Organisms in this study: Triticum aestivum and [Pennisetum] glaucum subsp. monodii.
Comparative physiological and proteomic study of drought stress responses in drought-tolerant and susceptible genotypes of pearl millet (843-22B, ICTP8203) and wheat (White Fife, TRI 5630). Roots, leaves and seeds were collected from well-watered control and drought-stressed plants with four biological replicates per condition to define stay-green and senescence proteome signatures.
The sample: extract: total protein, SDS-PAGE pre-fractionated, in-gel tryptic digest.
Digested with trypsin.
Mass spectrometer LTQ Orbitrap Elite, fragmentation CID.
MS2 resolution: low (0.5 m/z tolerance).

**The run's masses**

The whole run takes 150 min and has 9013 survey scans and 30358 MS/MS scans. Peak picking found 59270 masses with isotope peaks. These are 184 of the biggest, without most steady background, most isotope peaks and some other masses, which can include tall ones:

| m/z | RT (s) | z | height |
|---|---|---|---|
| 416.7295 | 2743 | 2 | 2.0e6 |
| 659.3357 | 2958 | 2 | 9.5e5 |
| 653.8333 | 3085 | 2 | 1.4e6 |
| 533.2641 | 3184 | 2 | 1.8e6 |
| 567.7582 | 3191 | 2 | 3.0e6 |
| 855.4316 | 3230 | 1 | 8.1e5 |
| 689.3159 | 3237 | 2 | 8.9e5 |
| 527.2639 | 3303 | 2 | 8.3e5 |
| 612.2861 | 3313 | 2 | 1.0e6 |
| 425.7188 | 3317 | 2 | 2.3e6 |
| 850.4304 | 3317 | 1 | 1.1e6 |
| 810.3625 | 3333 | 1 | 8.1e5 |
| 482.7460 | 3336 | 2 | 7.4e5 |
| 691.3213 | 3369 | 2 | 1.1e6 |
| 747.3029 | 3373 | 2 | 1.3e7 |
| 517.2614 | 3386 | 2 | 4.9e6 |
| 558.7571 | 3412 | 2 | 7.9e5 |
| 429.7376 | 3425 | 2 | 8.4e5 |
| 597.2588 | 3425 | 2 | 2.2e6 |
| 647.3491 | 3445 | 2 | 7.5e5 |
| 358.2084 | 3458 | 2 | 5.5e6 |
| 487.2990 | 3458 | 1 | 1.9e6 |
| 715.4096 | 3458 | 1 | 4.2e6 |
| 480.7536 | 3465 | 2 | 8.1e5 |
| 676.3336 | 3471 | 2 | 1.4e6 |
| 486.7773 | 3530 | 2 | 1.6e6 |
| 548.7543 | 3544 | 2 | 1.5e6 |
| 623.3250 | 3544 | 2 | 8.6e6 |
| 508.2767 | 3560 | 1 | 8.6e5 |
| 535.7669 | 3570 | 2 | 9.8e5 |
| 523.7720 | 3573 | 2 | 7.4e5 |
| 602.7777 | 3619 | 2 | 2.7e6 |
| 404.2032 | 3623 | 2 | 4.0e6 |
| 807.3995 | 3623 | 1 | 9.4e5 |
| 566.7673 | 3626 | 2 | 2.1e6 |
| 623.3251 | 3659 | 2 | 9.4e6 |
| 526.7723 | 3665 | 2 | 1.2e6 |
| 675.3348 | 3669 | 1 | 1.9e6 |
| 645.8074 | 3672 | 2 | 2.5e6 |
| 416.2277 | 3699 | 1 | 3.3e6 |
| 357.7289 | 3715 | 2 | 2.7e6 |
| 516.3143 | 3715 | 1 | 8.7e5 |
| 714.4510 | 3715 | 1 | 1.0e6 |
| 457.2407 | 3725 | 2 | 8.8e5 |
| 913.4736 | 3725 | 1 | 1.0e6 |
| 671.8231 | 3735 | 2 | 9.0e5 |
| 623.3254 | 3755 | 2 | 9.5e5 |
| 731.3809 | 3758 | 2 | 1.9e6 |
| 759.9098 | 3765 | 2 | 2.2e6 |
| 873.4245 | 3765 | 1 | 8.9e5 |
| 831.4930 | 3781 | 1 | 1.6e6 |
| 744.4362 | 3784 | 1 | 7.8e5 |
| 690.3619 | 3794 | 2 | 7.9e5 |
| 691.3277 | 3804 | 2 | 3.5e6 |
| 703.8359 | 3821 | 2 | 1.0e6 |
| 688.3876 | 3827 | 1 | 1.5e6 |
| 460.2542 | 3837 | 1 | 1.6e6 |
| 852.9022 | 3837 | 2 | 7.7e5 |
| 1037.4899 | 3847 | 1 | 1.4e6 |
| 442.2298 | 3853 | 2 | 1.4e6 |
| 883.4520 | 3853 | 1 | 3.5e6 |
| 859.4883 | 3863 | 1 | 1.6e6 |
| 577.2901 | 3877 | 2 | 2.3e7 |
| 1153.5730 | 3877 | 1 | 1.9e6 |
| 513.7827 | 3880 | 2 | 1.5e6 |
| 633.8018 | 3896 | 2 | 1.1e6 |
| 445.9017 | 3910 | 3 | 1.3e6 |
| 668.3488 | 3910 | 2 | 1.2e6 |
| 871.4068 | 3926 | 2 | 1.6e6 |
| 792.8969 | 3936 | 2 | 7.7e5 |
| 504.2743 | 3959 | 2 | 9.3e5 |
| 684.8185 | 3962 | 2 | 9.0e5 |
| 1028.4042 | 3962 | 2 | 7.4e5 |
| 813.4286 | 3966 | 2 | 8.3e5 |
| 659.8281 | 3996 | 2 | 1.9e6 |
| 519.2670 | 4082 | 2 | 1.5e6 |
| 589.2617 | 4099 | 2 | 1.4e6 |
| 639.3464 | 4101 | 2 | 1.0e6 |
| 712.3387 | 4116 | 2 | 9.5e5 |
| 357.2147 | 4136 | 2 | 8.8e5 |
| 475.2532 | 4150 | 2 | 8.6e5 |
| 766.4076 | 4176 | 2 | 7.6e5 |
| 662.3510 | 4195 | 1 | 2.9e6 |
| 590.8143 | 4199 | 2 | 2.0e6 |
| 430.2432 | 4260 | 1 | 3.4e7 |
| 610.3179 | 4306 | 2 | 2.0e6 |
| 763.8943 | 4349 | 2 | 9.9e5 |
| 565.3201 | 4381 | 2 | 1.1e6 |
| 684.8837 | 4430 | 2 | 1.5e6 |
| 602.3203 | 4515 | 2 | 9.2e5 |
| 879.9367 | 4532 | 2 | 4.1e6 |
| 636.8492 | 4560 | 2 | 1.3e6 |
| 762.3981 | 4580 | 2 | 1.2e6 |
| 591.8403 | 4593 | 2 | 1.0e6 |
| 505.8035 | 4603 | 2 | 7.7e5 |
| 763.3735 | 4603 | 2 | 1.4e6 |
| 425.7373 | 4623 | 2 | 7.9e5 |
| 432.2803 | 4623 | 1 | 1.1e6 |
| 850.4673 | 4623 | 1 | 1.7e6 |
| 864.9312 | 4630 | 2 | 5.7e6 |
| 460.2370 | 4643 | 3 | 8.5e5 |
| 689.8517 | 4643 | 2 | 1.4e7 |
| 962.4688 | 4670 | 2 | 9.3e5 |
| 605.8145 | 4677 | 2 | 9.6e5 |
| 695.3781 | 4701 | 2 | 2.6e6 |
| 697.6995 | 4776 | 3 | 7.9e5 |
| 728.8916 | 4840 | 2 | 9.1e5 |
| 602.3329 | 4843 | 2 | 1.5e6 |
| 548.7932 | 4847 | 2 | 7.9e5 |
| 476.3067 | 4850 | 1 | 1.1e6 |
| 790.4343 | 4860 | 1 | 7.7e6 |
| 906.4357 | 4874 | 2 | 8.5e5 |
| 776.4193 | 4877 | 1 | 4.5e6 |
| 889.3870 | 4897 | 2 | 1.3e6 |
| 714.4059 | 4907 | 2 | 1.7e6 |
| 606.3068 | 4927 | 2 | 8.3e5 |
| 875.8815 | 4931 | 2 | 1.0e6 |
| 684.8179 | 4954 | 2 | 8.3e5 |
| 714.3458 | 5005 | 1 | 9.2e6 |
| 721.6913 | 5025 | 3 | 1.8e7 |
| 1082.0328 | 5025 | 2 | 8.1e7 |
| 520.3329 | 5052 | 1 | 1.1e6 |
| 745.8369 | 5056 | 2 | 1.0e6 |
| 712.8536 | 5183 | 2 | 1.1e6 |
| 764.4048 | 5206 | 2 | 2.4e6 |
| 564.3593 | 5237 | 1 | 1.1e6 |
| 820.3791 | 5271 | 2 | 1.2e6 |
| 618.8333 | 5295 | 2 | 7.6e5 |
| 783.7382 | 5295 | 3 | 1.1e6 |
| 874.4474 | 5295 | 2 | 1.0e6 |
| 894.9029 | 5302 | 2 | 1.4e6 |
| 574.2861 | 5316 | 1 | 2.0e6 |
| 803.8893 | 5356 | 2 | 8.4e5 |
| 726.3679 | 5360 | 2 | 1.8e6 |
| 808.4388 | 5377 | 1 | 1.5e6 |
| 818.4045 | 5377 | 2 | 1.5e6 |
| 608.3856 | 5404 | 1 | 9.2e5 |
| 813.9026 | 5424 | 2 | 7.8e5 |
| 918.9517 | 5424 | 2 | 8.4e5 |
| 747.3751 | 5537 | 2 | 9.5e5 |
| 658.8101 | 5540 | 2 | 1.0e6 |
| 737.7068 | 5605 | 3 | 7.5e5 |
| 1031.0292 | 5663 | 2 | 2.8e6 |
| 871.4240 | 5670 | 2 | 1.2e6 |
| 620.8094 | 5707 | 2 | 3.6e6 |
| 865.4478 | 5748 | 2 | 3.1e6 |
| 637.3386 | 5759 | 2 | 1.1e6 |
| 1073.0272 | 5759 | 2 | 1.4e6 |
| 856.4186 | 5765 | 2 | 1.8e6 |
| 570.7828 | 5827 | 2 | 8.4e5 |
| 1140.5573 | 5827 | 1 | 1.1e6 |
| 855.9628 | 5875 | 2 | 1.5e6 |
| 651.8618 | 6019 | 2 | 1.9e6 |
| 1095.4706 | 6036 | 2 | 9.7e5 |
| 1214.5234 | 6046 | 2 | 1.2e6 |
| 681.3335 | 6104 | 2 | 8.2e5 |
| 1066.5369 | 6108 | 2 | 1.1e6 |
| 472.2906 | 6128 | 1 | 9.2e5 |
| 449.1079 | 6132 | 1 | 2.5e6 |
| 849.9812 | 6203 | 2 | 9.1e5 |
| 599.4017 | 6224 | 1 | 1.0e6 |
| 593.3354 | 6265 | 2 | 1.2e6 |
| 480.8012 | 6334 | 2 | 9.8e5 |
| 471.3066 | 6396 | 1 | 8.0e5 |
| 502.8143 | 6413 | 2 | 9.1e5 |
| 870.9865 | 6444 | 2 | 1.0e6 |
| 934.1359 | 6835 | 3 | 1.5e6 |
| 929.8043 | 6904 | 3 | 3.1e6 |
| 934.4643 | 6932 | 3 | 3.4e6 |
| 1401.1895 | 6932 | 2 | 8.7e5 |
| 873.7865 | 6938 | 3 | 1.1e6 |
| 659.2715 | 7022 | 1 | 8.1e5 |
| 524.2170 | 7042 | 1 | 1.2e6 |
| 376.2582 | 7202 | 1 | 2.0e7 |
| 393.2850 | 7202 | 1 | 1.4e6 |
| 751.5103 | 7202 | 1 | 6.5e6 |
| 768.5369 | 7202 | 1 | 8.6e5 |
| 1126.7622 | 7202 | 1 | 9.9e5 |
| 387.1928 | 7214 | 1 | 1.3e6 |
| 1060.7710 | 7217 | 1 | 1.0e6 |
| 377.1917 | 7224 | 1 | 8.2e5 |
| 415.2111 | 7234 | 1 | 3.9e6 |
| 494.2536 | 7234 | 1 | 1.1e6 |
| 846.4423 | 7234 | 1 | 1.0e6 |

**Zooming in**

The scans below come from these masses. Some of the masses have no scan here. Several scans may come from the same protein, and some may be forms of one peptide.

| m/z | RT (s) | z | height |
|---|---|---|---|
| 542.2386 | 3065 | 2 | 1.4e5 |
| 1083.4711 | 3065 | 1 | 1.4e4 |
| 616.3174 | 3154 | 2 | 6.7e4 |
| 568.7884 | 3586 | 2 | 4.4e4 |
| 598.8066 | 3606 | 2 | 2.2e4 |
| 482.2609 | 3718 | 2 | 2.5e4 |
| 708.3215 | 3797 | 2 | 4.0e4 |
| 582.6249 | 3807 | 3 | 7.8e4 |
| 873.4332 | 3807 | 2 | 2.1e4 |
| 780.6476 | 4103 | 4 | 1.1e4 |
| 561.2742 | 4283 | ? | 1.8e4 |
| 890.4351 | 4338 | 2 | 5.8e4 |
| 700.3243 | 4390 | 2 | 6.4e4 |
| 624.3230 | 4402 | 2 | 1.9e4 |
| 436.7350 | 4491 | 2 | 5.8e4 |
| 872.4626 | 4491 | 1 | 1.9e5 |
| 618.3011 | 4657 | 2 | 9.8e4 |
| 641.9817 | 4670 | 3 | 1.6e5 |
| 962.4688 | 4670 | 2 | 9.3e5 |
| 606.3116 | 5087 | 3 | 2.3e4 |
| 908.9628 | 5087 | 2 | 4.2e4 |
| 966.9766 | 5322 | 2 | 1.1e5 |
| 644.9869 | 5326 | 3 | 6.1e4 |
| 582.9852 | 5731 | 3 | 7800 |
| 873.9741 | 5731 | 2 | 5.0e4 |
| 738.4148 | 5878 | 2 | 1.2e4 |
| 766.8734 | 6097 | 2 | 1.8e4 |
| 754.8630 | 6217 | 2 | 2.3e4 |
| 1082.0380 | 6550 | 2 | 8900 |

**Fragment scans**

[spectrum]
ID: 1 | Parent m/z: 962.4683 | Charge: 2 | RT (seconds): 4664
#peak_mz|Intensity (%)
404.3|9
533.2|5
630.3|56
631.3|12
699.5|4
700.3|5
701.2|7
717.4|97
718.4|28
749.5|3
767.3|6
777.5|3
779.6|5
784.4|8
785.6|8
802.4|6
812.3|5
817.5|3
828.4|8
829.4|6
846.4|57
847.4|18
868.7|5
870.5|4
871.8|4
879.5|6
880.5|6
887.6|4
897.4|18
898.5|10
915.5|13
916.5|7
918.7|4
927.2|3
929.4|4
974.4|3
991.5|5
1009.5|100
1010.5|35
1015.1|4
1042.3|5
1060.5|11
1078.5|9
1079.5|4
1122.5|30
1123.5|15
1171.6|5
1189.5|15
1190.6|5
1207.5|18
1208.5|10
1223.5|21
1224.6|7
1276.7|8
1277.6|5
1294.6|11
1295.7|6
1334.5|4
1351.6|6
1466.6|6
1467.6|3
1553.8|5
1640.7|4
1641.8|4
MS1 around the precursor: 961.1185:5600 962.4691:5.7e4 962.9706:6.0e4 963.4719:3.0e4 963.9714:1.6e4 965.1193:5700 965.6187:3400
Explained peaks: y3 (404.3), y4 (533.2), y5 (630.3), y5 isotope (631.3), y6-NH3 (700.3), b7 (701.2), y6 (717.4), y6 isotope (718.4), y13++ (777.5), b8-H2O (784.4), b8 (802.4), y7-H2O (828.4), y7 (846.4), y7 isotope (847.4), a9 (887.6), b9-H2O (897.4), b9 (915.5), b9 isotope (916.5), y8-H2O (991.5), y8 (1009.5), y8 isotope (1010.5), b10-H2O (1060.5), b10 (1078.5), b10 isotope (1079.5), y9 (1122.5), y9 isotope (1123.5), b11-H2O (1189.5), b11 (1207.5), b11 isotope (1208.5), y10 (1223.5), y10 isotope (1224.6), b12-H2O (1276.7), b12 (1294.6), b12 isotope (1295.7), y11 (1351.6), y12 (1466.6), y12 isotope (1467.6), y13 (1553.8), y14 (1640.7), y14 isotope (1641.8)
Possible identities: {"GLLSSDQTLYESPETQR": "firm, 99%"}
Protein: Peroxidase (CFC21_109610, A0A9R1ND05, Triticum aestivum)

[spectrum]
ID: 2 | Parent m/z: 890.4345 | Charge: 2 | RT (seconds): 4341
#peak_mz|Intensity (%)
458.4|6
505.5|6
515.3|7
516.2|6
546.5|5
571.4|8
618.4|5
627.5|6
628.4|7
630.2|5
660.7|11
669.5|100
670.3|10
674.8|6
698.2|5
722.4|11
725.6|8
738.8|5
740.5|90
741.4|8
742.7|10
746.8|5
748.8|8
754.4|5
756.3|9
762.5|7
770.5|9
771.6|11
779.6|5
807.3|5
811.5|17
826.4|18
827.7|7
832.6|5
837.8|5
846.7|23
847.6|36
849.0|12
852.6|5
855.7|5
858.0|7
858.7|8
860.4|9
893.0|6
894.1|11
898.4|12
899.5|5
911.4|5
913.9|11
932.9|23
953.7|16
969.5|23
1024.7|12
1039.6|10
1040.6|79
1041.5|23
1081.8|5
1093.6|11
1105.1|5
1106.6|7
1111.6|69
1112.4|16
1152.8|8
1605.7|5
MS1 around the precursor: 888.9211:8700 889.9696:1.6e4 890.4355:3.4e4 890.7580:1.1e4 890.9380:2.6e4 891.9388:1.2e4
Explained peaks: y4 (458.4), b7 (628.4), y6 (669.5), y6 isotope (670.3), y7-H2O (722.4), y7 (740.5), y7 isotope (741.4), b9 (756.3), y8 (811.5), b11 (898.4), b11 isotope (899.5), y10 (953.7), b12 (969.5), y11 (1024.7), b13 (1040.6), b13 isotope (1041.5), b14-H2O (1093.6), b14 (1111.6), b14 isotope (1112.4), y13 (1152.8)
Possible identities: {"[Acetyl]-SSAGDPAGAAAAAAPNPSVR": "firm, 99%"}
Protein: Myb-like domain-containing protein (LOC123113705, A0A3B6LV43, Triticum aestivum)

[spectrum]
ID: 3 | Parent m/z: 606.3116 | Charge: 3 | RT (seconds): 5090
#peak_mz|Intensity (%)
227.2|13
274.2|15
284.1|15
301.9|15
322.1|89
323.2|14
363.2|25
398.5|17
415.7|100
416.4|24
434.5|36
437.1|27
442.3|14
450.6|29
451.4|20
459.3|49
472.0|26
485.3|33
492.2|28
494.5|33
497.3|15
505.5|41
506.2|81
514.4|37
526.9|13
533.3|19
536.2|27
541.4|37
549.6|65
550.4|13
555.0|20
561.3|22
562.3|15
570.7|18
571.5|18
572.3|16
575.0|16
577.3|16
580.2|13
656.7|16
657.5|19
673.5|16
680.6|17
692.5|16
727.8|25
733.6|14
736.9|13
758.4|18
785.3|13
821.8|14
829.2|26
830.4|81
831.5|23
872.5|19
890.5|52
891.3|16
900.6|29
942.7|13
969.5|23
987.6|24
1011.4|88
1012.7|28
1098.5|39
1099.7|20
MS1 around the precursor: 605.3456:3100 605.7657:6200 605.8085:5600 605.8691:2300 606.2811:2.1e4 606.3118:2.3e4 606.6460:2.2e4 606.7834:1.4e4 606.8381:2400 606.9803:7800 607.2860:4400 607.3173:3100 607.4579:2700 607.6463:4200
Explained peaks: y3 (363.2), y8++ (415.7), y4 (434.5), y9++ (459.3), b8-H2O++ (485.3), b8++ (494.5), y5 (505.5), y13++ (680.6), b12++ (692.5), y7 (733.6), y14++ (736.9), y8 or y15++ (830.4), b7 (900.6), b8 (987.6)
Possible identities: {"[Carbamyl]-DWLKTNVSPEVAASTR": "speculative, 35%", "DWLK[Carbamyl]TNVSPEVAASTR": "speculative, 5%"}
Protein: Triosephosphate isomerase, cytosolic (CFC21_039774, A0A9R1JS78, Triticum aestivum), if the peptide is right

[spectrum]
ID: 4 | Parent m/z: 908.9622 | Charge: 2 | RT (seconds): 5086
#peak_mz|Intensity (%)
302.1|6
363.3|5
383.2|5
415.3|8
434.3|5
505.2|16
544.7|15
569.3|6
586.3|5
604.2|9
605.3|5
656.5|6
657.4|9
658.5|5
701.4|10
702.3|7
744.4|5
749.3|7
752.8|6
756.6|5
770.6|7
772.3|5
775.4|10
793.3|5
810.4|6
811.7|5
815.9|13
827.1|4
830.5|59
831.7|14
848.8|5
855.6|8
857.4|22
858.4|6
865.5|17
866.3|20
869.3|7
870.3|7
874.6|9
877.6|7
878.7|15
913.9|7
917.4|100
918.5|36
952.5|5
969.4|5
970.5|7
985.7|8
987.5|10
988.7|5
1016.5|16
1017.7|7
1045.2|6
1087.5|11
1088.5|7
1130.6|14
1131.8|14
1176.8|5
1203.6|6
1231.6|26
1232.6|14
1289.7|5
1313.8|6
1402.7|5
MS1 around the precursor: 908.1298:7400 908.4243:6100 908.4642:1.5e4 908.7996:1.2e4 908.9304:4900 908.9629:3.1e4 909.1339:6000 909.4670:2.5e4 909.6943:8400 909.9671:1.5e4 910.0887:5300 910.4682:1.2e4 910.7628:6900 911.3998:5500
Explained peaks: b2 (302.1), b3 (415.3), y4 (434.3), y5 (505.2), b4-NH3 (569.3), y6 (604.2), y8 (830.5), y9 (917.4), y9 isotope (918.5), b8-H2O (969.4), b8-NH3 (970.5), b8 (987.5), b8 isotope (988.7), y10 (1016.5), y10 isotope (1017.7), y11 (1130.6), y12 (1231.6), y12 isotope (1232.6), y13 (1402.7)
Possible identities: {"DWLK[Carbamyl]TNVSPEVAASTR": "good, 90%"}
Protein: Triosephosphate isomerase, cytosolic (CFC21_039774, A0A9R1JS78, Triticum aestivum)

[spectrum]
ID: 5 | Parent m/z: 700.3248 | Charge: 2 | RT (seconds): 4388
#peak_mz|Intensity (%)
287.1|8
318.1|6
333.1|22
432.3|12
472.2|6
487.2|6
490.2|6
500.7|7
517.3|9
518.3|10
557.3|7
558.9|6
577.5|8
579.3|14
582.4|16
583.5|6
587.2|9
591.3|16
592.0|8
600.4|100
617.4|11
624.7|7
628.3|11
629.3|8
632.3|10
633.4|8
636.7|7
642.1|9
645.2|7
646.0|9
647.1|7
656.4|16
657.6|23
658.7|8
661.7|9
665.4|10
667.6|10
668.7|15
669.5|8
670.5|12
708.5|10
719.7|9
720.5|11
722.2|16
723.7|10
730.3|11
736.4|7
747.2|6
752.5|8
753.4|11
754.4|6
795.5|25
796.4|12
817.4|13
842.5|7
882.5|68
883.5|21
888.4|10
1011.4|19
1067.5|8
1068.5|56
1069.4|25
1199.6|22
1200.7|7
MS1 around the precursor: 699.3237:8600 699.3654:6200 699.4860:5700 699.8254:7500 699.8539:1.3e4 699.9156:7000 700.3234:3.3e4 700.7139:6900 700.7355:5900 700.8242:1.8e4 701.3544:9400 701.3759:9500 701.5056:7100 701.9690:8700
Explained peaks: y3 (333.1), y4 (432.3), a5 (490.2), b5 (518.3), y5 (579.3), b6-H2O (587.2), y11++ (600.4), y6 (708.5), y7 (795.5), y7 isotope (796.4), y8 (882.5), y8 isotope (883.5), y9 (1011.4), b10 (1067.5), y10 (1068.5), y10 isotope (1069.4), y11 (1199.6), y11 isotope (1200.7)
Possible identities: {"SLMGESSEFVGEK": "firm, 99%"}
Protein: Triosephosphate isomerase, cytosolic (CFC21_039774, A0A9R1JS78, Triticum aestivum)

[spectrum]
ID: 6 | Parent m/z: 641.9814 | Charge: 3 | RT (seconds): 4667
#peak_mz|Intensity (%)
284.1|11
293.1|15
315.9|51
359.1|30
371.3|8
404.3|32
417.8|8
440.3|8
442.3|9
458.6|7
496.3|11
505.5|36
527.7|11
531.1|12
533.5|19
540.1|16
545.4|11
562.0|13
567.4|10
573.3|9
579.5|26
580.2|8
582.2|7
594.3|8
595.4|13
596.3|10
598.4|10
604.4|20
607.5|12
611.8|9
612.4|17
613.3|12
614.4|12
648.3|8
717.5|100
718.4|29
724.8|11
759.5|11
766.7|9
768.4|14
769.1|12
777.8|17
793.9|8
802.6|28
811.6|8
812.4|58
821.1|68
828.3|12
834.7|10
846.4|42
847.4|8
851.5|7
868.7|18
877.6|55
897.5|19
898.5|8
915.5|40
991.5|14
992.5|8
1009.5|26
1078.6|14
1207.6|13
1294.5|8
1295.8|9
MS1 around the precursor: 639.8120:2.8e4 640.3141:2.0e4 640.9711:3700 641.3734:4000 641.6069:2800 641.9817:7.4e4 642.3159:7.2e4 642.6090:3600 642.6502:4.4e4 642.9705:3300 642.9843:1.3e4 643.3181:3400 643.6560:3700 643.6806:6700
The same neutral mass as scan 1, at another charge and at about the same time. The peaks in common include scan 1's b9, b10, b11, y3, y6, y7 and y8.
Explained peaks: y5++ (315.9), y6++ (359.1), b4 (371.3), y3 (404.3), b5-H2O (440.3), y8++ (505.5), b10-H2O++ (531.1), b10++ (540.1), y9++ (562.0), b6 (573.3), b11-H2O++ (595.4), b11++ (604.4), y10++ or y5-H2O (612.4), y6 (717.5), y6 isotope (718.4), b8 or b15-H2O++ (802.6), b15++ (811.6), y14++ (821.1), y7 (846.4), y7 isotope (847.4), y15++ (877.6), b9-H2O (897.5), b9-H2O isotope (898.5), b9 (915.5), y8-H2O (991.5), y8-H2O isotope (992.5), y8 (1009.5), b10 (1078.6), b11 (1207.6)
Possible identities: {"GLLSSDQTLYESPETQR": "firm, 99%"}
Protein: Peroxidase (CFC21_109610, A0A9R1ND05, Triticum aestivum)

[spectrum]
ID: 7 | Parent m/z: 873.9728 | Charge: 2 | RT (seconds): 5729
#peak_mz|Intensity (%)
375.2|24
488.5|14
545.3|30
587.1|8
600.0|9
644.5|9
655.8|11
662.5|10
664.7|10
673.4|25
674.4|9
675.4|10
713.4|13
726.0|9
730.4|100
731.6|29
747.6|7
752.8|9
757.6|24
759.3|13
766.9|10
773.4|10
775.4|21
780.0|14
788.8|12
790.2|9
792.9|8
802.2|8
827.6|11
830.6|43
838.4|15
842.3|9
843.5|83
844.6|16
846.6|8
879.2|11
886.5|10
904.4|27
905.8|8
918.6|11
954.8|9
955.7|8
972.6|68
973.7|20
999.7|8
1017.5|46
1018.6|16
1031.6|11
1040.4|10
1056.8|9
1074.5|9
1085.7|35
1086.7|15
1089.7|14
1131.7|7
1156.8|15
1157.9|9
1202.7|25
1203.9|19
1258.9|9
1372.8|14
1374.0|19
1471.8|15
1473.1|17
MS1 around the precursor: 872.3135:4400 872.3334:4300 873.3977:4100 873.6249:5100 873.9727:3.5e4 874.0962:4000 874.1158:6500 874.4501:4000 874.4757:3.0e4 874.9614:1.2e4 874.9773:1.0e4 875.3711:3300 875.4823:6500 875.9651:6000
Explained peaks: b4 or y3 (375.2), y5 (545.3), y6 (673.4), y6 isotope (674.4), y7-NH3 (713.4), y7 (730.4), y7 isotope (731.6), a8 (747.6), b8 (775.4), y8 (843.5), y8 isotope (844.6), b9-H2O (886.5), b9 (904.4), y9 (972.6), y9 isotope (973.7), b10 (1017.5), b10 isotope (1018.6), b11 (1074.5), y10 (1085.7), y10 isotope (1086.7), y11 (1156.8), y11 isotope (1157.9), b12 (1202.7), y13 or b14 (1372.8), b15 (1471.8)
Possible identities: {"AVFGDTALELGQGLVTR": "firm, 99%"}
Protein: Cytokinin riboside 5'-monophosphate phosphoribohydrolase (TRAES_3BF076000040CFD_c1, W5CRY0, Triticum aestivum)

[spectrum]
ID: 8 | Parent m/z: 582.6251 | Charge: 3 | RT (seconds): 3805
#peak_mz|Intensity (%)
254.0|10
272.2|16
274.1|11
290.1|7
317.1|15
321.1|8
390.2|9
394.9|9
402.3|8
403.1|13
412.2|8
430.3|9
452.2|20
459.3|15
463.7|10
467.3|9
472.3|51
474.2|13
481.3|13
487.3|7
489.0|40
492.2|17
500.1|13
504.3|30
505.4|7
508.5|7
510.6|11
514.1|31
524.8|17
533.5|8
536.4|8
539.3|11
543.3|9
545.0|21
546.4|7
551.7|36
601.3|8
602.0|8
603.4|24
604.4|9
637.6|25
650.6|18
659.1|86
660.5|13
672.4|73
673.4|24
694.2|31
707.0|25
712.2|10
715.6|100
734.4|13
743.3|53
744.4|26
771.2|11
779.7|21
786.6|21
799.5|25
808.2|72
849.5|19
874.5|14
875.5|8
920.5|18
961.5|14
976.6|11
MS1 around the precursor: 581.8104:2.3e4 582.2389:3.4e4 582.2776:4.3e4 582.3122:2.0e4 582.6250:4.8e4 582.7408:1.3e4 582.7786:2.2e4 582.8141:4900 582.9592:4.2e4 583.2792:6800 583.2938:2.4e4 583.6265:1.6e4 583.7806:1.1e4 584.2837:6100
Explained peaks: y2 (274.1), b3 (317.1), y7++ (394.9), a4 (402.3), y3 (403.1), b4-H2O (412.2), b4 (430.3), y8++ (459.3), b9++ (508.5), y9++ (545.0), y10++ (601.3), y11++ (659.1), b12++ (672.4), y12++ (715.6), y13++ (779.7), b14++ (786.6), y14++ (808.2)
Possible identities: {"MGQIDLK[Carbamyl]EGDRGEVR": "good, 90%"}
Protein: Peroxidase (CFC21_109610, A0A9R1ND05, Triticum aestivum)

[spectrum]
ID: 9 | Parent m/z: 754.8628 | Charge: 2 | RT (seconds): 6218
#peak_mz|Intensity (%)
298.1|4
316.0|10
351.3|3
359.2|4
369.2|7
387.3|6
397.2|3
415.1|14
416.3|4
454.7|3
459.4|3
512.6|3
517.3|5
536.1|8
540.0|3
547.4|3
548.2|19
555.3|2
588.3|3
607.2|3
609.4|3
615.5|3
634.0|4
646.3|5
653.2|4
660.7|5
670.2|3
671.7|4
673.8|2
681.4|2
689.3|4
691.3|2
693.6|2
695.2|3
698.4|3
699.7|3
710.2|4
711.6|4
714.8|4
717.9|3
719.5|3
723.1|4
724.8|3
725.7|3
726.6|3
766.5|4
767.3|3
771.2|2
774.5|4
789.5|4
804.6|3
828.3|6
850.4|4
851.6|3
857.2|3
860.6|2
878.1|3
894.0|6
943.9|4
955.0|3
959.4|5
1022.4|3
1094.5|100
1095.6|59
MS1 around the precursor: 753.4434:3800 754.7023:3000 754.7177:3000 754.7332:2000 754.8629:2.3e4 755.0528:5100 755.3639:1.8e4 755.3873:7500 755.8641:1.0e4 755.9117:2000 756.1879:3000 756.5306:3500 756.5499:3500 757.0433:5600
Explained peaks: b3-H2O (298.1), b3 (316.0), b4-H2O (397.2), b4 (415.1), b4 isotope (416.3), y4 (517.3), y9++ (548.2), y5 (588.3), y7 (850.4), y9 (1094.5), y9 isotope (1095.6)
Possible identities: {"EDAVPFDFAGVWR": "firm, 99%"}
Protein: a variant or close relative of 3''-deamino-3''-oxonicotianamine reductase (CFC21_023929, A0A9R1J9J9, Triticum aestivum)

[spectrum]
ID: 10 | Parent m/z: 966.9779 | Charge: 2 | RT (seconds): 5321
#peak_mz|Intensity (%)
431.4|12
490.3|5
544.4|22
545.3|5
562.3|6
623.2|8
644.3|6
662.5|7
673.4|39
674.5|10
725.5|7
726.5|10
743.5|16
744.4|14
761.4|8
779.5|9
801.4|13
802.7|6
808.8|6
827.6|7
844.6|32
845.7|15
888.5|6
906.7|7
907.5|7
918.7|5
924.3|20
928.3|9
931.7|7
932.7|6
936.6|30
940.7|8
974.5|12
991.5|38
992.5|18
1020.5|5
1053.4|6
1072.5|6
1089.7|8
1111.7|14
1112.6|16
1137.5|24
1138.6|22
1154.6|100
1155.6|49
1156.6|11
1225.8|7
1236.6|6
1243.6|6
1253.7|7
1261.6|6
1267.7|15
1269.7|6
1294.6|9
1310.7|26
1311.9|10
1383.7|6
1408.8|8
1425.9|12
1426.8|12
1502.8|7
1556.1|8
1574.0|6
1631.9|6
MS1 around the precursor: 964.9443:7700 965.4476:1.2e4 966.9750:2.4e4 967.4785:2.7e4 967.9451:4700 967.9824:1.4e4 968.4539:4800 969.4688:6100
Explained peaks: y3 (431.4), b5-H2O (490.3), y4 (544.4), y4 isotope (545.3), y5 (673.4), y5 isotope (674.5), b8-H2O (761.4), b8 (779.5), y6-NH3 (827.6), y6 (844.6), y6 isotope (845.7), y15-H2O++ (907.5), y7-NH3 (974.5), y7 (991.5), y7 isotope (992.5), b10-NH3 (1072.5), b10 (1089.7), y8-NH3 (1137.5), y8-NH3 isotope (1138.6), y8 (1154.6), y8 isotope (1155.6), b11-NH3 (1243.6), y9 (1253.7), y10 (1310.7), y10 isotope (1311.9), y11-NH3 (1408.8), y11 (1425.9), y11 isotope (1426.8), b13 (1502.8)
Possible identities: {"TSTAFDGVYFK[Carbamyl]ELQQR": "good, 90%"}
Protein: Peroxidase (CFC21_109610, A0A9R1ND05, Triticum aestivum)

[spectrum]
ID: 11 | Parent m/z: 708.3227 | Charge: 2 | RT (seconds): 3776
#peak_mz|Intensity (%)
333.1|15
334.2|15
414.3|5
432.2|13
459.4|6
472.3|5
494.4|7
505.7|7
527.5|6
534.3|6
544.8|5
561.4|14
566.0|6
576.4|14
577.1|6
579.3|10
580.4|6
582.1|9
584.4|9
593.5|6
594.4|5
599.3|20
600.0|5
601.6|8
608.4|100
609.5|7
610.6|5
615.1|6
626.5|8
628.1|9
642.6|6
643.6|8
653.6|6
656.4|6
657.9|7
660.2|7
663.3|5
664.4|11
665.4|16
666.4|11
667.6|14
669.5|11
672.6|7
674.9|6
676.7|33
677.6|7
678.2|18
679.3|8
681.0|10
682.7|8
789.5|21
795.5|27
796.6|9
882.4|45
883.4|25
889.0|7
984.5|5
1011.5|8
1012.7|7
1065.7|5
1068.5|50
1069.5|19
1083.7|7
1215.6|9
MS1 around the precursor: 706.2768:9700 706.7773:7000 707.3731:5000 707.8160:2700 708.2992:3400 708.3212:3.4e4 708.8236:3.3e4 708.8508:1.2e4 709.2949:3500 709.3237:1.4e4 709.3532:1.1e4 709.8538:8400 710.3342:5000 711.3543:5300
Against scan 5, this peptide measures about 16.00 Da heavier. Recurring here: that scan's y3, y4, y5, y7, y8, y9 and y10. Shifted by that mass, divided by the ion's charge: scan 5's b5 to 534.3, y11 to 1215.6, y11++ to 608.4.
Explained peaks: y3 (333.1), y4-H2O (414.3), y4 (432.2), b5 (534.3), y5 (579.3), y11-H2O++ (599.3), y11++ (608.4), y7 (795.5), y7 isotope (796.6), y8 (882.4), y8 isotope (883.4), b9 (984.5), y9 (1011.5), y10 (1068.5), y10 isotope (1069.5), y11 (1215.6)
Possible identities: {"SLM[Oxidation]GESSEFVGEK": "firm, 99%"}
Protein: Triosephosphate isomerase, cytosolic (CFC21_039774, A0A9R1JS78, Triticum aestivum)

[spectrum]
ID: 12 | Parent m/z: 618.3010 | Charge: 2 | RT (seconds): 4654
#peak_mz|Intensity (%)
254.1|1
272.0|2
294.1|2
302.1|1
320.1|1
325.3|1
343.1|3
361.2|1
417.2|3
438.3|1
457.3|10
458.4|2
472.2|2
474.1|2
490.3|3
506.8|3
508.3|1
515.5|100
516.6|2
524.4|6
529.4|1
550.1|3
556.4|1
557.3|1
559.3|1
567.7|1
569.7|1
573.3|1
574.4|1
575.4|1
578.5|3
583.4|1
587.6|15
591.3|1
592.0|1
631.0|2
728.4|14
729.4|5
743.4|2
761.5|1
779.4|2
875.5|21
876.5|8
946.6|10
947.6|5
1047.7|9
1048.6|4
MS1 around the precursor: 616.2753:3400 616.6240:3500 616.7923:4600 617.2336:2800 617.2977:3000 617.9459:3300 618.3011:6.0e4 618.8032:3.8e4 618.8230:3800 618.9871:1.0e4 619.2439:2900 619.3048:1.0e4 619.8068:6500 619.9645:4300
Against scan 10, this peptide measures about 697.35 Da lighter. Recurring here: scan 10's b8. Shifted by that mass: scan 10's y7 to 294.1 (y2 here), y8 to 457.3 (y3 here), y9 to 556.4 (y4 here), y11 to 728.4 (y6 here).
Explained peaks: y2 (294.1), b4-H2O (343.1), y3 (457.3), y3 isotope (458.4), b5-H2O (490.3), b5 (508.3), y9-H2O++ (515.5), y9++ (524.4), y4 (556.4), y6 (728.4), y6 isotope (729.4), b8 (779.4), y7 (875.5), y7 isotope (876.5), y8 (946.6), y8 isotope (947.6), y9 (1047.7), y9 isotope (1048.6)
Possible identities: {"TSTAFDGVYFK": "firm, 99%"}
Protein: Peroxidase (CFC21_109610, A0A9R1ND05, Triticum aestivum)

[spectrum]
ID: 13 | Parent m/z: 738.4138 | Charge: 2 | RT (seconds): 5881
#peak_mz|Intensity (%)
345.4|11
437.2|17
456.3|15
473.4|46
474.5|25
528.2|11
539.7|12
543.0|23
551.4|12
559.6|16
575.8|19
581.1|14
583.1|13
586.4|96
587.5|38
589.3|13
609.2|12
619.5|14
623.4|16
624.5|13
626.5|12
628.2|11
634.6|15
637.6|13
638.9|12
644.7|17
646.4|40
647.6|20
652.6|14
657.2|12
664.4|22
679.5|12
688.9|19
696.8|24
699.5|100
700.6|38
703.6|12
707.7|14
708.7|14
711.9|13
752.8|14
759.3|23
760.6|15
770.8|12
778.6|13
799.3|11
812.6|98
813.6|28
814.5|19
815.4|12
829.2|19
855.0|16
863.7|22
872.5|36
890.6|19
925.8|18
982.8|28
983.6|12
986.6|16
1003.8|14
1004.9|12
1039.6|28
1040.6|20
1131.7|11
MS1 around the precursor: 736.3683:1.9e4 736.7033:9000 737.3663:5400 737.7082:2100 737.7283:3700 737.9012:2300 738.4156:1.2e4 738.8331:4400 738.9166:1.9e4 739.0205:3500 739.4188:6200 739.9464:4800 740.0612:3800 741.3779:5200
Explained peaks: y3 (345.4), b4 (437.2), y4 (473.4), b6 (551.4), y5 (586.4), y5 isotope (587.5), b7-H2O (646.4), b7-H2O isotope (647.6), y13++ (657.2), b7 (664.4), y6 (699.5), y6 isotope (700.6), y7 (812.6), y7 isotope (813.6), b9-H2O (872.5), b9 (890.6), y8 (925.8), y9 (982.8), y9 isotope (983.6), y10 (1039.6), y10 isotope (1040.6), b11 (1131.7)
Possible identities: {"YGTDGGLLLLQLGR": "firm, 99%"}
Protein: Cytochrome P450 (CFC21_078741, A0A9R1HYA4, Triticum aestivum)

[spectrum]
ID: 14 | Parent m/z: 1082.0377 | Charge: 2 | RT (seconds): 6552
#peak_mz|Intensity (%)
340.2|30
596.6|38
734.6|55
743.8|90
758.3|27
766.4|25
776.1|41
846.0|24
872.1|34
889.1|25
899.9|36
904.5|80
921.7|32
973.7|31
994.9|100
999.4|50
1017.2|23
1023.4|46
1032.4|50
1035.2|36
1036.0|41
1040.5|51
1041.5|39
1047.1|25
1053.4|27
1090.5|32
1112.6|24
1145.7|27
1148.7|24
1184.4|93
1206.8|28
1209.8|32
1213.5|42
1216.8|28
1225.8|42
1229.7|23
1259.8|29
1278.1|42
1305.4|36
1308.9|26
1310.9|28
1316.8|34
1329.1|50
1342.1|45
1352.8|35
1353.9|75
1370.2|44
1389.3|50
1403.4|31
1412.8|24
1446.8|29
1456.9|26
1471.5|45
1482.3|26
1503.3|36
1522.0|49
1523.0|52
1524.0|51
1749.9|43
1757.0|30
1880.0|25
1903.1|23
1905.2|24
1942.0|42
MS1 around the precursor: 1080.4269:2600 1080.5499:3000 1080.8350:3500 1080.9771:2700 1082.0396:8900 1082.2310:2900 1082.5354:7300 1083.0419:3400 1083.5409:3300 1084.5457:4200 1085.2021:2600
Explained peaks: y6 (734.6), b13++ (766.4), y8 (904.5), y9 (1090.5), b10 (1259.8), b11 (1316.8), y11 (1352.8), b12-NH3 (1412.8), y13 (1523.0), y13 isotope (1524.0), y15 (1749.9)
Possible identities: {"LK[Carbamyl]ENLGIFDWGLTDDDLR": "fair, 65%", "[Carbamyl]-LKENLGIFDWGLTDDDLR": "speculative, 20%"}
Protein: 3''-deamino-3''-oxonicotianamine reductase (CFC21_023929, A0A9R1J9J9, Triticum aestivum)

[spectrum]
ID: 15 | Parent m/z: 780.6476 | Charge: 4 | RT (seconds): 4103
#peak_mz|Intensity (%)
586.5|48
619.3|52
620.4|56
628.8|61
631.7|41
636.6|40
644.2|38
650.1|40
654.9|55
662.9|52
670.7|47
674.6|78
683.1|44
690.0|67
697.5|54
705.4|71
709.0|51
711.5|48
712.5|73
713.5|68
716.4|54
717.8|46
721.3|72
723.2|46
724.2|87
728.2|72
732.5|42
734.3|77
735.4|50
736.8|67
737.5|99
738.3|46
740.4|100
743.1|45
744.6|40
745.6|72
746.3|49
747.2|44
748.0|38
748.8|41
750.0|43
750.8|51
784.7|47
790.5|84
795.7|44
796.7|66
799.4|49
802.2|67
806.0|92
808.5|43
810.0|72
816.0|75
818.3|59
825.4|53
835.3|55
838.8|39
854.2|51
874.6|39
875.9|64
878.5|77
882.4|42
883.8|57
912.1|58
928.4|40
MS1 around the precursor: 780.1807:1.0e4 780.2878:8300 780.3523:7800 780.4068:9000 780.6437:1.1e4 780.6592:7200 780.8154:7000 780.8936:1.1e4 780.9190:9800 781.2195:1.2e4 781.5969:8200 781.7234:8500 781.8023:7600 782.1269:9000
Explained peaks: -
Possible identities: unassigned

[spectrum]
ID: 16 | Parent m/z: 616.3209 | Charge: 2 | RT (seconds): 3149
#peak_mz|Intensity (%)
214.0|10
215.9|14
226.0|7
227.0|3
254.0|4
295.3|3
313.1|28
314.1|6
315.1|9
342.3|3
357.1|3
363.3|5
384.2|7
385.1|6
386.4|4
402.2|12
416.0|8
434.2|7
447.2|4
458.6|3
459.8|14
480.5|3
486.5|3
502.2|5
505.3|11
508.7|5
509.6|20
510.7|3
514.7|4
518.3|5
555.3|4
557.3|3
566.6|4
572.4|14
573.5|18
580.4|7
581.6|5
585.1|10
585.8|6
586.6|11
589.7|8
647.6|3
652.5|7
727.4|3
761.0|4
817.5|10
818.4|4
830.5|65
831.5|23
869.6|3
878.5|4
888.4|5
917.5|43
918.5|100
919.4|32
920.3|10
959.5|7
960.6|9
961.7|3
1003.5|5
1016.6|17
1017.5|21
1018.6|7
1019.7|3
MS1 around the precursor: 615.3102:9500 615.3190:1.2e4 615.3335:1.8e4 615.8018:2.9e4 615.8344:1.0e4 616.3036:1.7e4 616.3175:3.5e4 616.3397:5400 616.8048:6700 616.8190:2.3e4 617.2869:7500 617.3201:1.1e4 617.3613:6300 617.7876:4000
Relative to scan 4, this peptide measures about 585.28 Da lighter. Recurring here: that scan's y4, y5, y8, y9 and y10. Moved by the same mass: that scan's b8 to 402.2 (b4 here).
Explained peaks: b2 (215.9), b3 (315.1), y3 (363.3), b4-H2O (384.2), b4 (402.2), y8++ (416.0), y4 (434.2), y5 (505.3), b7 (727.4), y8 (830.5), y8 isotope (831.5), b9 (869.6), y9 (917.5), y10 (1016.6)
Possible identities: {"TNVSPEVAASTR": "good, 90%"}
Protein: Triosephosphate isomerase, cytosolic (CFC21_039774, A0A9R1JS78, Triticum aestivum)

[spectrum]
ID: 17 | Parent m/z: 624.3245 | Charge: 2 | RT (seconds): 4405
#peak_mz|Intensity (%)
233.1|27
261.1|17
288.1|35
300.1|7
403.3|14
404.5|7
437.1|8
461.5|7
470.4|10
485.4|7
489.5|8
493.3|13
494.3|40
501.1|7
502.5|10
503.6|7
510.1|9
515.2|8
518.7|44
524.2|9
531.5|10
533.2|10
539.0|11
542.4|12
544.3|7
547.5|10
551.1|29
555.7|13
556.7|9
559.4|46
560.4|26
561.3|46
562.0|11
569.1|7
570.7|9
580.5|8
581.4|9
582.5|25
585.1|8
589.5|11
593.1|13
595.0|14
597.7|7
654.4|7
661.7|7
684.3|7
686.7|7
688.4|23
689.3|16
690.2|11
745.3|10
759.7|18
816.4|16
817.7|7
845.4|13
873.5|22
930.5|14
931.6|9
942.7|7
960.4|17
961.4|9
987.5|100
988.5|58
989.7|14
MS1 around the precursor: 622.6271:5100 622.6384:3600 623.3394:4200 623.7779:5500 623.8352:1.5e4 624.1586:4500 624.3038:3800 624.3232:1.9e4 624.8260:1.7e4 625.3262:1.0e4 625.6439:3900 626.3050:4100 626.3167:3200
Explained peaks: a2 (233.1), b2 (261.1), y2 (288.1), b3-H2O (300.1), y3 (403.3), y11++ (494.3), y4 (502.5), y12++ (551.1), y5 (559.4), y6 (688.4), y8 (816.4), b10 (845.4), y9 (873.5), y10 (930.5), y10 isotope (931.6), b11 (960.4), b11 isotope (961.4), y11 (987.5), y11 isotope (988.5)
Possible identities: {"FLGGGGAEGVDLR": "firm, 99%"}
Protein: Cytochrome P450 (CFC21_078741, A0A9R1HYA4, Triticum aestivum)

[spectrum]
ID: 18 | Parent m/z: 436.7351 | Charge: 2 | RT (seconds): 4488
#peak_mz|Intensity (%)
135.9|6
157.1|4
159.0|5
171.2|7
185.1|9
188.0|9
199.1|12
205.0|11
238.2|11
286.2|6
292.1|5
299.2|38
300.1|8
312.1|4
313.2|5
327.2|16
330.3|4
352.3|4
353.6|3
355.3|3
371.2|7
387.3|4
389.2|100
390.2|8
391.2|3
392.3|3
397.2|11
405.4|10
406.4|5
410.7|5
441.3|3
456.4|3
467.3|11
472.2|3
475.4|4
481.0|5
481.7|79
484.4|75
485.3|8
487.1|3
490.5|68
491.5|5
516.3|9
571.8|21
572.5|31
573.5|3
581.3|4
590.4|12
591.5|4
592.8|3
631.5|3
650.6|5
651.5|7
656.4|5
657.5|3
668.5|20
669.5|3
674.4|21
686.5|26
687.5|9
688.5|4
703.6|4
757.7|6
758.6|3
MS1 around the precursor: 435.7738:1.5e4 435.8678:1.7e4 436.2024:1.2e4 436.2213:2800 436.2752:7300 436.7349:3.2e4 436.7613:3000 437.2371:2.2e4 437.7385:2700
Explained peaks: immonium W (159.0), a2 (171.2), b2 (199.1), y1 (205.0), y2 (292.1), b3 (313.2), y3-H2O (371.2), y3 (389.2), y3 isotope (390.2), b4-NH3 (467.3), b4 (484.4), b4 isotope (485.3), b5 (581.3), y5-H2O (656.4), y5-H2O isotope (657.5), b6 (668.5), b6 isotope (669.5), y5 (674.4)
Possible identities: {"VVNK[Carbamyl]PSW": "good, 90%"}
Protein: Peroxidase (CFC21_109610, A0A9R1ND05, Triticum aestivum)

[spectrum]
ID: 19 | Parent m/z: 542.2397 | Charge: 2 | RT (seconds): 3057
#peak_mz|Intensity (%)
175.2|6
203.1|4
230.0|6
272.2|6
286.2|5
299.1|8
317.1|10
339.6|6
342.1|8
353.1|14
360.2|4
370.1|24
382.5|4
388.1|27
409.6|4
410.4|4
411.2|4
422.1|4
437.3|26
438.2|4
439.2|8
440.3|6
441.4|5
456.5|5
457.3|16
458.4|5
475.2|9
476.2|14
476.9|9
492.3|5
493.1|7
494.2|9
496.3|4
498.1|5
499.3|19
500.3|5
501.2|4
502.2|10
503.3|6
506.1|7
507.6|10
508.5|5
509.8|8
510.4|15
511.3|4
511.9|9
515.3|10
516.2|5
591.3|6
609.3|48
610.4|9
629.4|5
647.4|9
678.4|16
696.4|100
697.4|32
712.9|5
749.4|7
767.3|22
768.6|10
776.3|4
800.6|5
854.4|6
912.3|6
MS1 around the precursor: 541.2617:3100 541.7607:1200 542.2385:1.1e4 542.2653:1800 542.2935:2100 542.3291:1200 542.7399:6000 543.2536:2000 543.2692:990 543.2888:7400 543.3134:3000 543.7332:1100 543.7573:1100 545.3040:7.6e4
Explained peaks: y1 (175.2), y2-H2O (272.2), b4-H2O (299.1), b4 (317.1), b5-H2O (370.1), b5 (388.1), y3 (437.3), y3 isotope (438.2), b6-H2O (457.3), b6-H2O isotope (458.4), b6 (475.2), y5-H2O (591.3), y5 (609.3), y5 isotope (610.4), b8 (647.4), y6-H2O (678.4), y6 (696.4), y6 isotope (697.4), y7-H2O (749.4), y7 (767.3), b9-H2O (776.3), y8 (854.4)
Possible identities: {"GGDSASATFDR": "firm, 99%"}
Protein: Peroxidase (CFC21_109610, A0A9R1ND05, Triticum aestivum)

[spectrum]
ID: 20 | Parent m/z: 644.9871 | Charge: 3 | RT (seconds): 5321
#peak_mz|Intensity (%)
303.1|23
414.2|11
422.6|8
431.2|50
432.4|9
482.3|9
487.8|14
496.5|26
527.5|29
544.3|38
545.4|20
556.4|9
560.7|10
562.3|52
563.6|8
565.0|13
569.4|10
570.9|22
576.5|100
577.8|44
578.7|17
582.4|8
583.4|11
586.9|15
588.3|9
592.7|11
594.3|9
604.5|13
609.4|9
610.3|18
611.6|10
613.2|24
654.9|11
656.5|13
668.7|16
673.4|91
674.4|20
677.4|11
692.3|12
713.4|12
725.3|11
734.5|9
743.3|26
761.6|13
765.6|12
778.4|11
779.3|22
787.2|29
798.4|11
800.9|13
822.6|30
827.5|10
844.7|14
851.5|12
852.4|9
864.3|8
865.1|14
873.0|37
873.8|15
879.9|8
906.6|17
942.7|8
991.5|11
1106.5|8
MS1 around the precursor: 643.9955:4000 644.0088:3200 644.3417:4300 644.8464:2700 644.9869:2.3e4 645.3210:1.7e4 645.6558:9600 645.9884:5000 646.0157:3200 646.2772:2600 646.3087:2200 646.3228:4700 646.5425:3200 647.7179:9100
The same neutral mass as scan 10, at another charge and at about the same time. Shared peaks include that scan's b8, y3, y4, y5 and y7.
Explained peaks: y2 (303.1), y3-NH3 (414.2), y3 (431.2), y3 isotope (432.4), y4 (544.3), y8++ (577.8), y5 (673.4), y5 isotope (674.4), y11++ (713.4), b8 (779.3), y13++ (822.6), y14++ (873.0), b15++ (879.9), b9 (942.7), y7 (991.5)
Possible identities: {"TSTAFDGVYFK[Carbamyl]ELQQR": "good, 90%"}
Protein: Peroxidase (CFC21_109610, A0A9R1ND05, Triticum aestivum)

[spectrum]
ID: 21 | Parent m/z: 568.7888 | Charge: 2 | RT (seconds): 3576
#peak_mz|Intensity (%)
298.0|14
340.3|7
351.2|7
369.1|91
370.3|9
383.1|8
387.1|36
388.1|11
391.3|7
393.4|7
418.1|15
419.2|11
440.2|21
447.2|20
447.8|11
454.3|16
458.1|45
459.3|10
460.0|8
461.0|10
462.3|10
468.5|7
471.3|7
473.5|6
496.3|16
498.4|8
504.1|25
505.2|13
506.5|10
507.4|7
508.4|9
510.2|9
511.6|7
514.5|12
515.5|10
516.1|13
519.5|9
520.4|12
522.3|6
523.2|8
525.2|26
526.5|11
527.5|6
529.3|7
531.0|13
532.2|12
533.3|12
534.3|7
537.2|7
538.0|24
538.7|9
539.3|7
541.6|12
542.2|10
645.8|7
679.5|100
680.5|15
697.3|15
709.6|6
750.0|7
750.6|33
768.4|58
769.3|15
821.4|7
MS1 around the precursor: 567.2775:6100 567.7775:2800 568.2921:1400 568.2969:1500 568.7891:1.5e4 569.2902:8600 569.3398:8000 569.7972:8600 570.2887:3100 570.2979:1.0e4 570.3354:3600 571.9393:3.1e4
Explained peaks: b3-H2O (298.0), y7++ (340.3), y3-H2O (351.2), y3 (369.1), y3 isotope (370.3), b4 (387.1), b4 isotope (388.1), y4 or b5-H2O (440.2), b5 (458.1), b5 isotope (459.3), y11++ (519.5), b6-H2O (537.2), y7 (679.5), y7 isotope (680.5), b8 (697.3), y8 (750.6), b9 (768.4), b9 isotope (769.3), y9 (821.4)
Possible identities: {"[Acetyl]-GDTAAPAAAPPR": "firm, 99%"}
Protein: Cytokinin riboside 5'-monophosphate phosphoribohydrolase (TRAES_3BF076000040CFD_c1, W5CRY0, Triticum aestivum)

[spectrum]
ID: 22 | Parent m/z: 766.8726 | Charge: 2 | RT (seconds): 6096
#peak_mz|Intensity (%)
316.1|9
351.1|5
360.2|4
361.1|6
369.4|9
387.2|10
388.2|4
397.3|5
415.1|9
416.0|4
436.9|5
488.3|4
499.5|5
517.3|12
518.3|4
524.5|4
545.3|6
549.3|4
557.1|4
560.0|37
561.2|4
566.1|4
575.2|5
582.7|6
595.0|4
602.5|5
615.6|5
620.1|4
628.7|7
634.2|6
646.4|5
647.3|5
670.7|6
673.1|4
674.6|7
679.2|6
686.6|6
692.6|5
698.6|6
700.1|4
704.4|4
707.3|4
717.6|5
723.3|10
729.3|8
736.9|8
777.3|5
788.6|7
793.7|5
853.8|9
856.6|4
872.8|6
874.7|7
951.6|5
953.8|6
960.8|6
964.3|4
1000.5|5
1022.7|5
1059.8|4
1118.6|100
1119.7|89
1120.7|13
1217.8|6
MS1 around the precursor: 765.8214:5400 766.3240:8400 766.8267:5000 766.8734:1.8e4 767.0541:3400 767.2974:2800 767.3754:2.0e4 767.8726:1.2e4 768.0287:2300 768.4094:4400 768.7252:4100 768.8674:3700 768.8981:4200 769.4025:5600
Explained peaks: b3 (316.1), y2 (361.1), a4 (387.2), b4-H2O (397.3), b4 (415.1), y4 (517.3), y4 isotope (518.3), y9++ (560.0), y5 (646.4), y9 (1118.6), y9 isotope (1119.7), y10 (1217.8)
Possible identities: {"EDAVPFDLEGVWR": "tentative, 55%"}
Protein: 3''-deamino-3''-oxonicotianamine reductase (CFC21_023929, A0A9R1J9J9, Triticum aestivum), if the peptide is right

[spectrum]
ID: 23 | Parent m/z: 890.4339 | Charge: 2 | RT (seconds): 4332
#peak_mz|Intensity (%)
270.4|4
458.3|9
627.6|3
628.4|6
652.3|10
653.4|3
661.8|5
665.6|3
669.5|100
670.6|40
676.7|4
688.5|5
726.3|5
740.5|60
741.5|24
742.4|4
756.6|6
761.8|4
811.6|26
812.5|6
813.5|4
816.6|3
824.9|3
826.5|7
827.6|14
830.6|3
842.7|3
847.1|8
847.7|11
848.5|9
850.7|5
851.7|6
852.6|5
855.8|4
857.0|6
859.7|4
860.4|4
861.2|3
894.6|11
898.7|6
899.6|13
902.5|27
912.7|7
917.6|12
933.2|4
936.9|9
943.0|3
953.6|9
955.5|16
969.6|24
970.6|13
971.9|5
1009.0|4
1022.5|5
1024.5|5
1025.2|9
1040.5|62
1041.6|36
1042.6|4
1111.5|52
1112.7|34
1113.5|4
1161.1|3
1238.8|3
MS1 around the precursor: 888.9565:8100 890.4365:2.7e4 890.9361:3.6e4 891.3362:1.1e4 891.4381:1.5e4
The same precursor as scan 2 and at about the same time. Recurring here: scan 2's b12, b13, b14, y4, y6, y7, y8 and y10.
Explained peaks: y4 (458.3), b7 (628.4), y6 (669.5), y6 isotope (670.6), y7 (740.5), y7 isotope (741.5), y8 (811.6), y8 isotope (812.5), b10 (827.6), y10 (953.6), b12 (969.6), b12 isotope (970.6), b13-H2O (1022.5), b13 (1040.5), b13 isotope (1041.6), b14 (1111.5), b14 isotope (1112.7)
Possible identities: {"[Acetyl]-SSAGDPAGAAAAAAPNPSVR": "good, 90%"}
Protein: Myb-like domain-containing protein (LOC123113705, A0A3B6LV43, Triticum aestivum)

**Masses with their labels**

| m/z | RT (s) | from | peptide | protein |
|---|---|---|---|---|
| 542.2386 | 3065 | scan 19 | GGDSASATFDR | Peroxidase (A0A9R1ND05) |
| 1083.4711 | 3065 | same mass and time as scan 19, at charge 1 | GGDSASATFDR | Peroxidase (A0A9R1ND05) |
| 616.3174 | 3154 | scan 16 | TNVSPEVAASTR | Triosephosphate isomerase, cytosolic (A0A9R1JS78) |
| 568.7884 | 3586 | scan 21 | [Acetyl]-GDTAAPAAAPPR | Cytokinin riboside 5'-monophosphate phosphoribohydrolase (W5CRY0) |
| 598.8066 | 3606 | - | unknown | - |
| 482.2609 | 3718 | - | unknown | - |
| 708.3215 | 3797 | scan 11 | SLM[Oxidation]GESSEFVGEK | Triosephosphate isomerase, cytosolic (A0A9R1JS78) |
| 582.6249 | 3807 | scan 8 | MGQIDLK[Carbamyl]EGDRGEVR | Peroxidase (A0A9R1ND05) |
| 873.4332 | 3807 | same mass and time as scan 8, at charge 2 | MGQIDLK[Carbamyl]EGDRGEVR | Peroxidase (A0A9R1ND05) |
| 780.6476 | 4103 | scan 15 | unknown | - |
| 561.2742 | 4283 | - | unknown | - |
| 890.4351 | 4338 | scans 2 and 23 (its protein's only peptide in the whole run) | [Acetyl]-SSAGDPAGAAAAAAPNPSVR | Myb-like domain-containing protein (A0A3B6LV43) (rests on one peptide) |
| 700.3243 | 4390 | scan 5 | SLMGESSEFVGEK | Triosephosphate isomerase, cytosolic (A0A9R1JS78) |
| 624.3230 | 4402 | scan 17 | FLGGGGAEGVDLR | Cytochrome P450 (A0A9R1HYA4) |
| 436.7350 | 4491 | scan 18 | VVNK[Carbamyl]PSW | Peroxidase (A0A9R1ND05) |
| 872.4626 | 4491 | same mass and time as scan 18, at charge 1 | VVNK[Carbamyl]PSW | Peroxidase (A0A9R1ND05) |
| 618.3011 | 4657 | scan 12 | TSTAFDGVYFK | Peroxidase (A0A9R1ND05) |
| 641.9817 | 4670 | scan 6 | GLLSSDQTLYESPETQR | Peroxidase (A0A9R1ND05) |
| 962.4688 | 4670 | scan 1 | GLLSSDQTLYESPETQR | Peroxidase (A0A9R1ND05) |
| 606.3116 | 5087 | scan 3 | [Carbamyl]-DWLKTNVSPEVAASTR (only a guess) | Triosephosphate isomerase, cytosolic (A0A9R1JS78), if the peptide is right |
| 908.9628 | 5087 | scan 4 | DWLK[Carbamyl]TNVSPEVAASTR | Triosephosphate isomerase, cytosolic (A0A9R1JS78) |
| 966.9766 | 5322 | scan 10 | TSTAFDGVYFK[Carbamyl]ELQQR | Peroxidase (A0A9R1ND05) |
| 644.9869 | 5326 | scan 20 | TSTAFDGVYFK[Carbamyl]ELQQR | Peroxidase (A0A9R1ND05) |
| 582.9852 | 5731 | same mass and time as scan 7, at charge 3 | AVFGDTALELGQGLVTR | Cytokinin riboside 5'-monophosphate phosphoribohydrolase (W5CRY0) |
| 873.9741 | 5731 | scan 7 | AVFGDTALELGQGLVTR | Cytokinin riboside 5'-monophosphate phosphoribohydrolase (W5CRY0) |
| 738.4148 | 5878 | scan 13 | YGTDGGLLLLQLGR | Cytochrome P450 (A0A9R1HYA4) |
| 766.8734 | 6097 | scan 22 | EDAVPFDLEGVWR (uncertain) | 3''-deamino-3''-oxonicotianamine reductase (A0A9R1J9J9), if the peptide is right |
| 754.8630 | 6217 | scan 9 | EDAVPFDFAGVWR | a variant or close relative of 3''-deamino-3''-oxonicotianamine reductase (A0A9R1J9J9) |
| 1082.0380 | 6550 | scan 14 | LK[Carbamyl]ENLGIFDWGLTDDDLR (site uncertain) | 3''-deamino-3''-oxonicotianamine reductase (A0A9R1J9J9) |

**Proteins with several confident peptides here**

- Scans 1, 6, 8, 10, 12, 18, 19 and 20: 6 peptides of Peroxidase (CFC21_109610, A0A9R1ND05, Triticum aestivum). These scans cover residues 230-256, 258-274, 297-311 and 316-322 of its 322 residues.
- Scans 4, 5, 11 and 16: 3 peptides of Triosephosphate isomerase, cytosolic (CFC21_039774, A0A9R1JS78, Triticum aestivum). These scans cover residues 101-113 and 191-206 of its 253 residues. Scan 3 may belong here too.
- Scans 7 and 21: 2 peptides of Cytokinin riboside 5'-monophosphate phosphoribohydrolase (TRAES_3BF076000040CFD_c1, W5CRY0, Triticum aestivum). These scans cover residues 2-13 and 30-46 of its 226 residues.
- Scans 9 and 14: 2 peptides of 3''-deamino-3''-oxonicotianamine reductase (CFC21_023929, A0A9R1J9J9, Triticum aestivum) or of its close relatives. Scan 22 may belong here too.
- Scans 13 and 17: 2 peptides of Cytochrome P450 (CFC21_078741, A0A9R1HYA4, Triticum aestivum). These scans cover residues 61-74 and 418-430 of its 503 residues.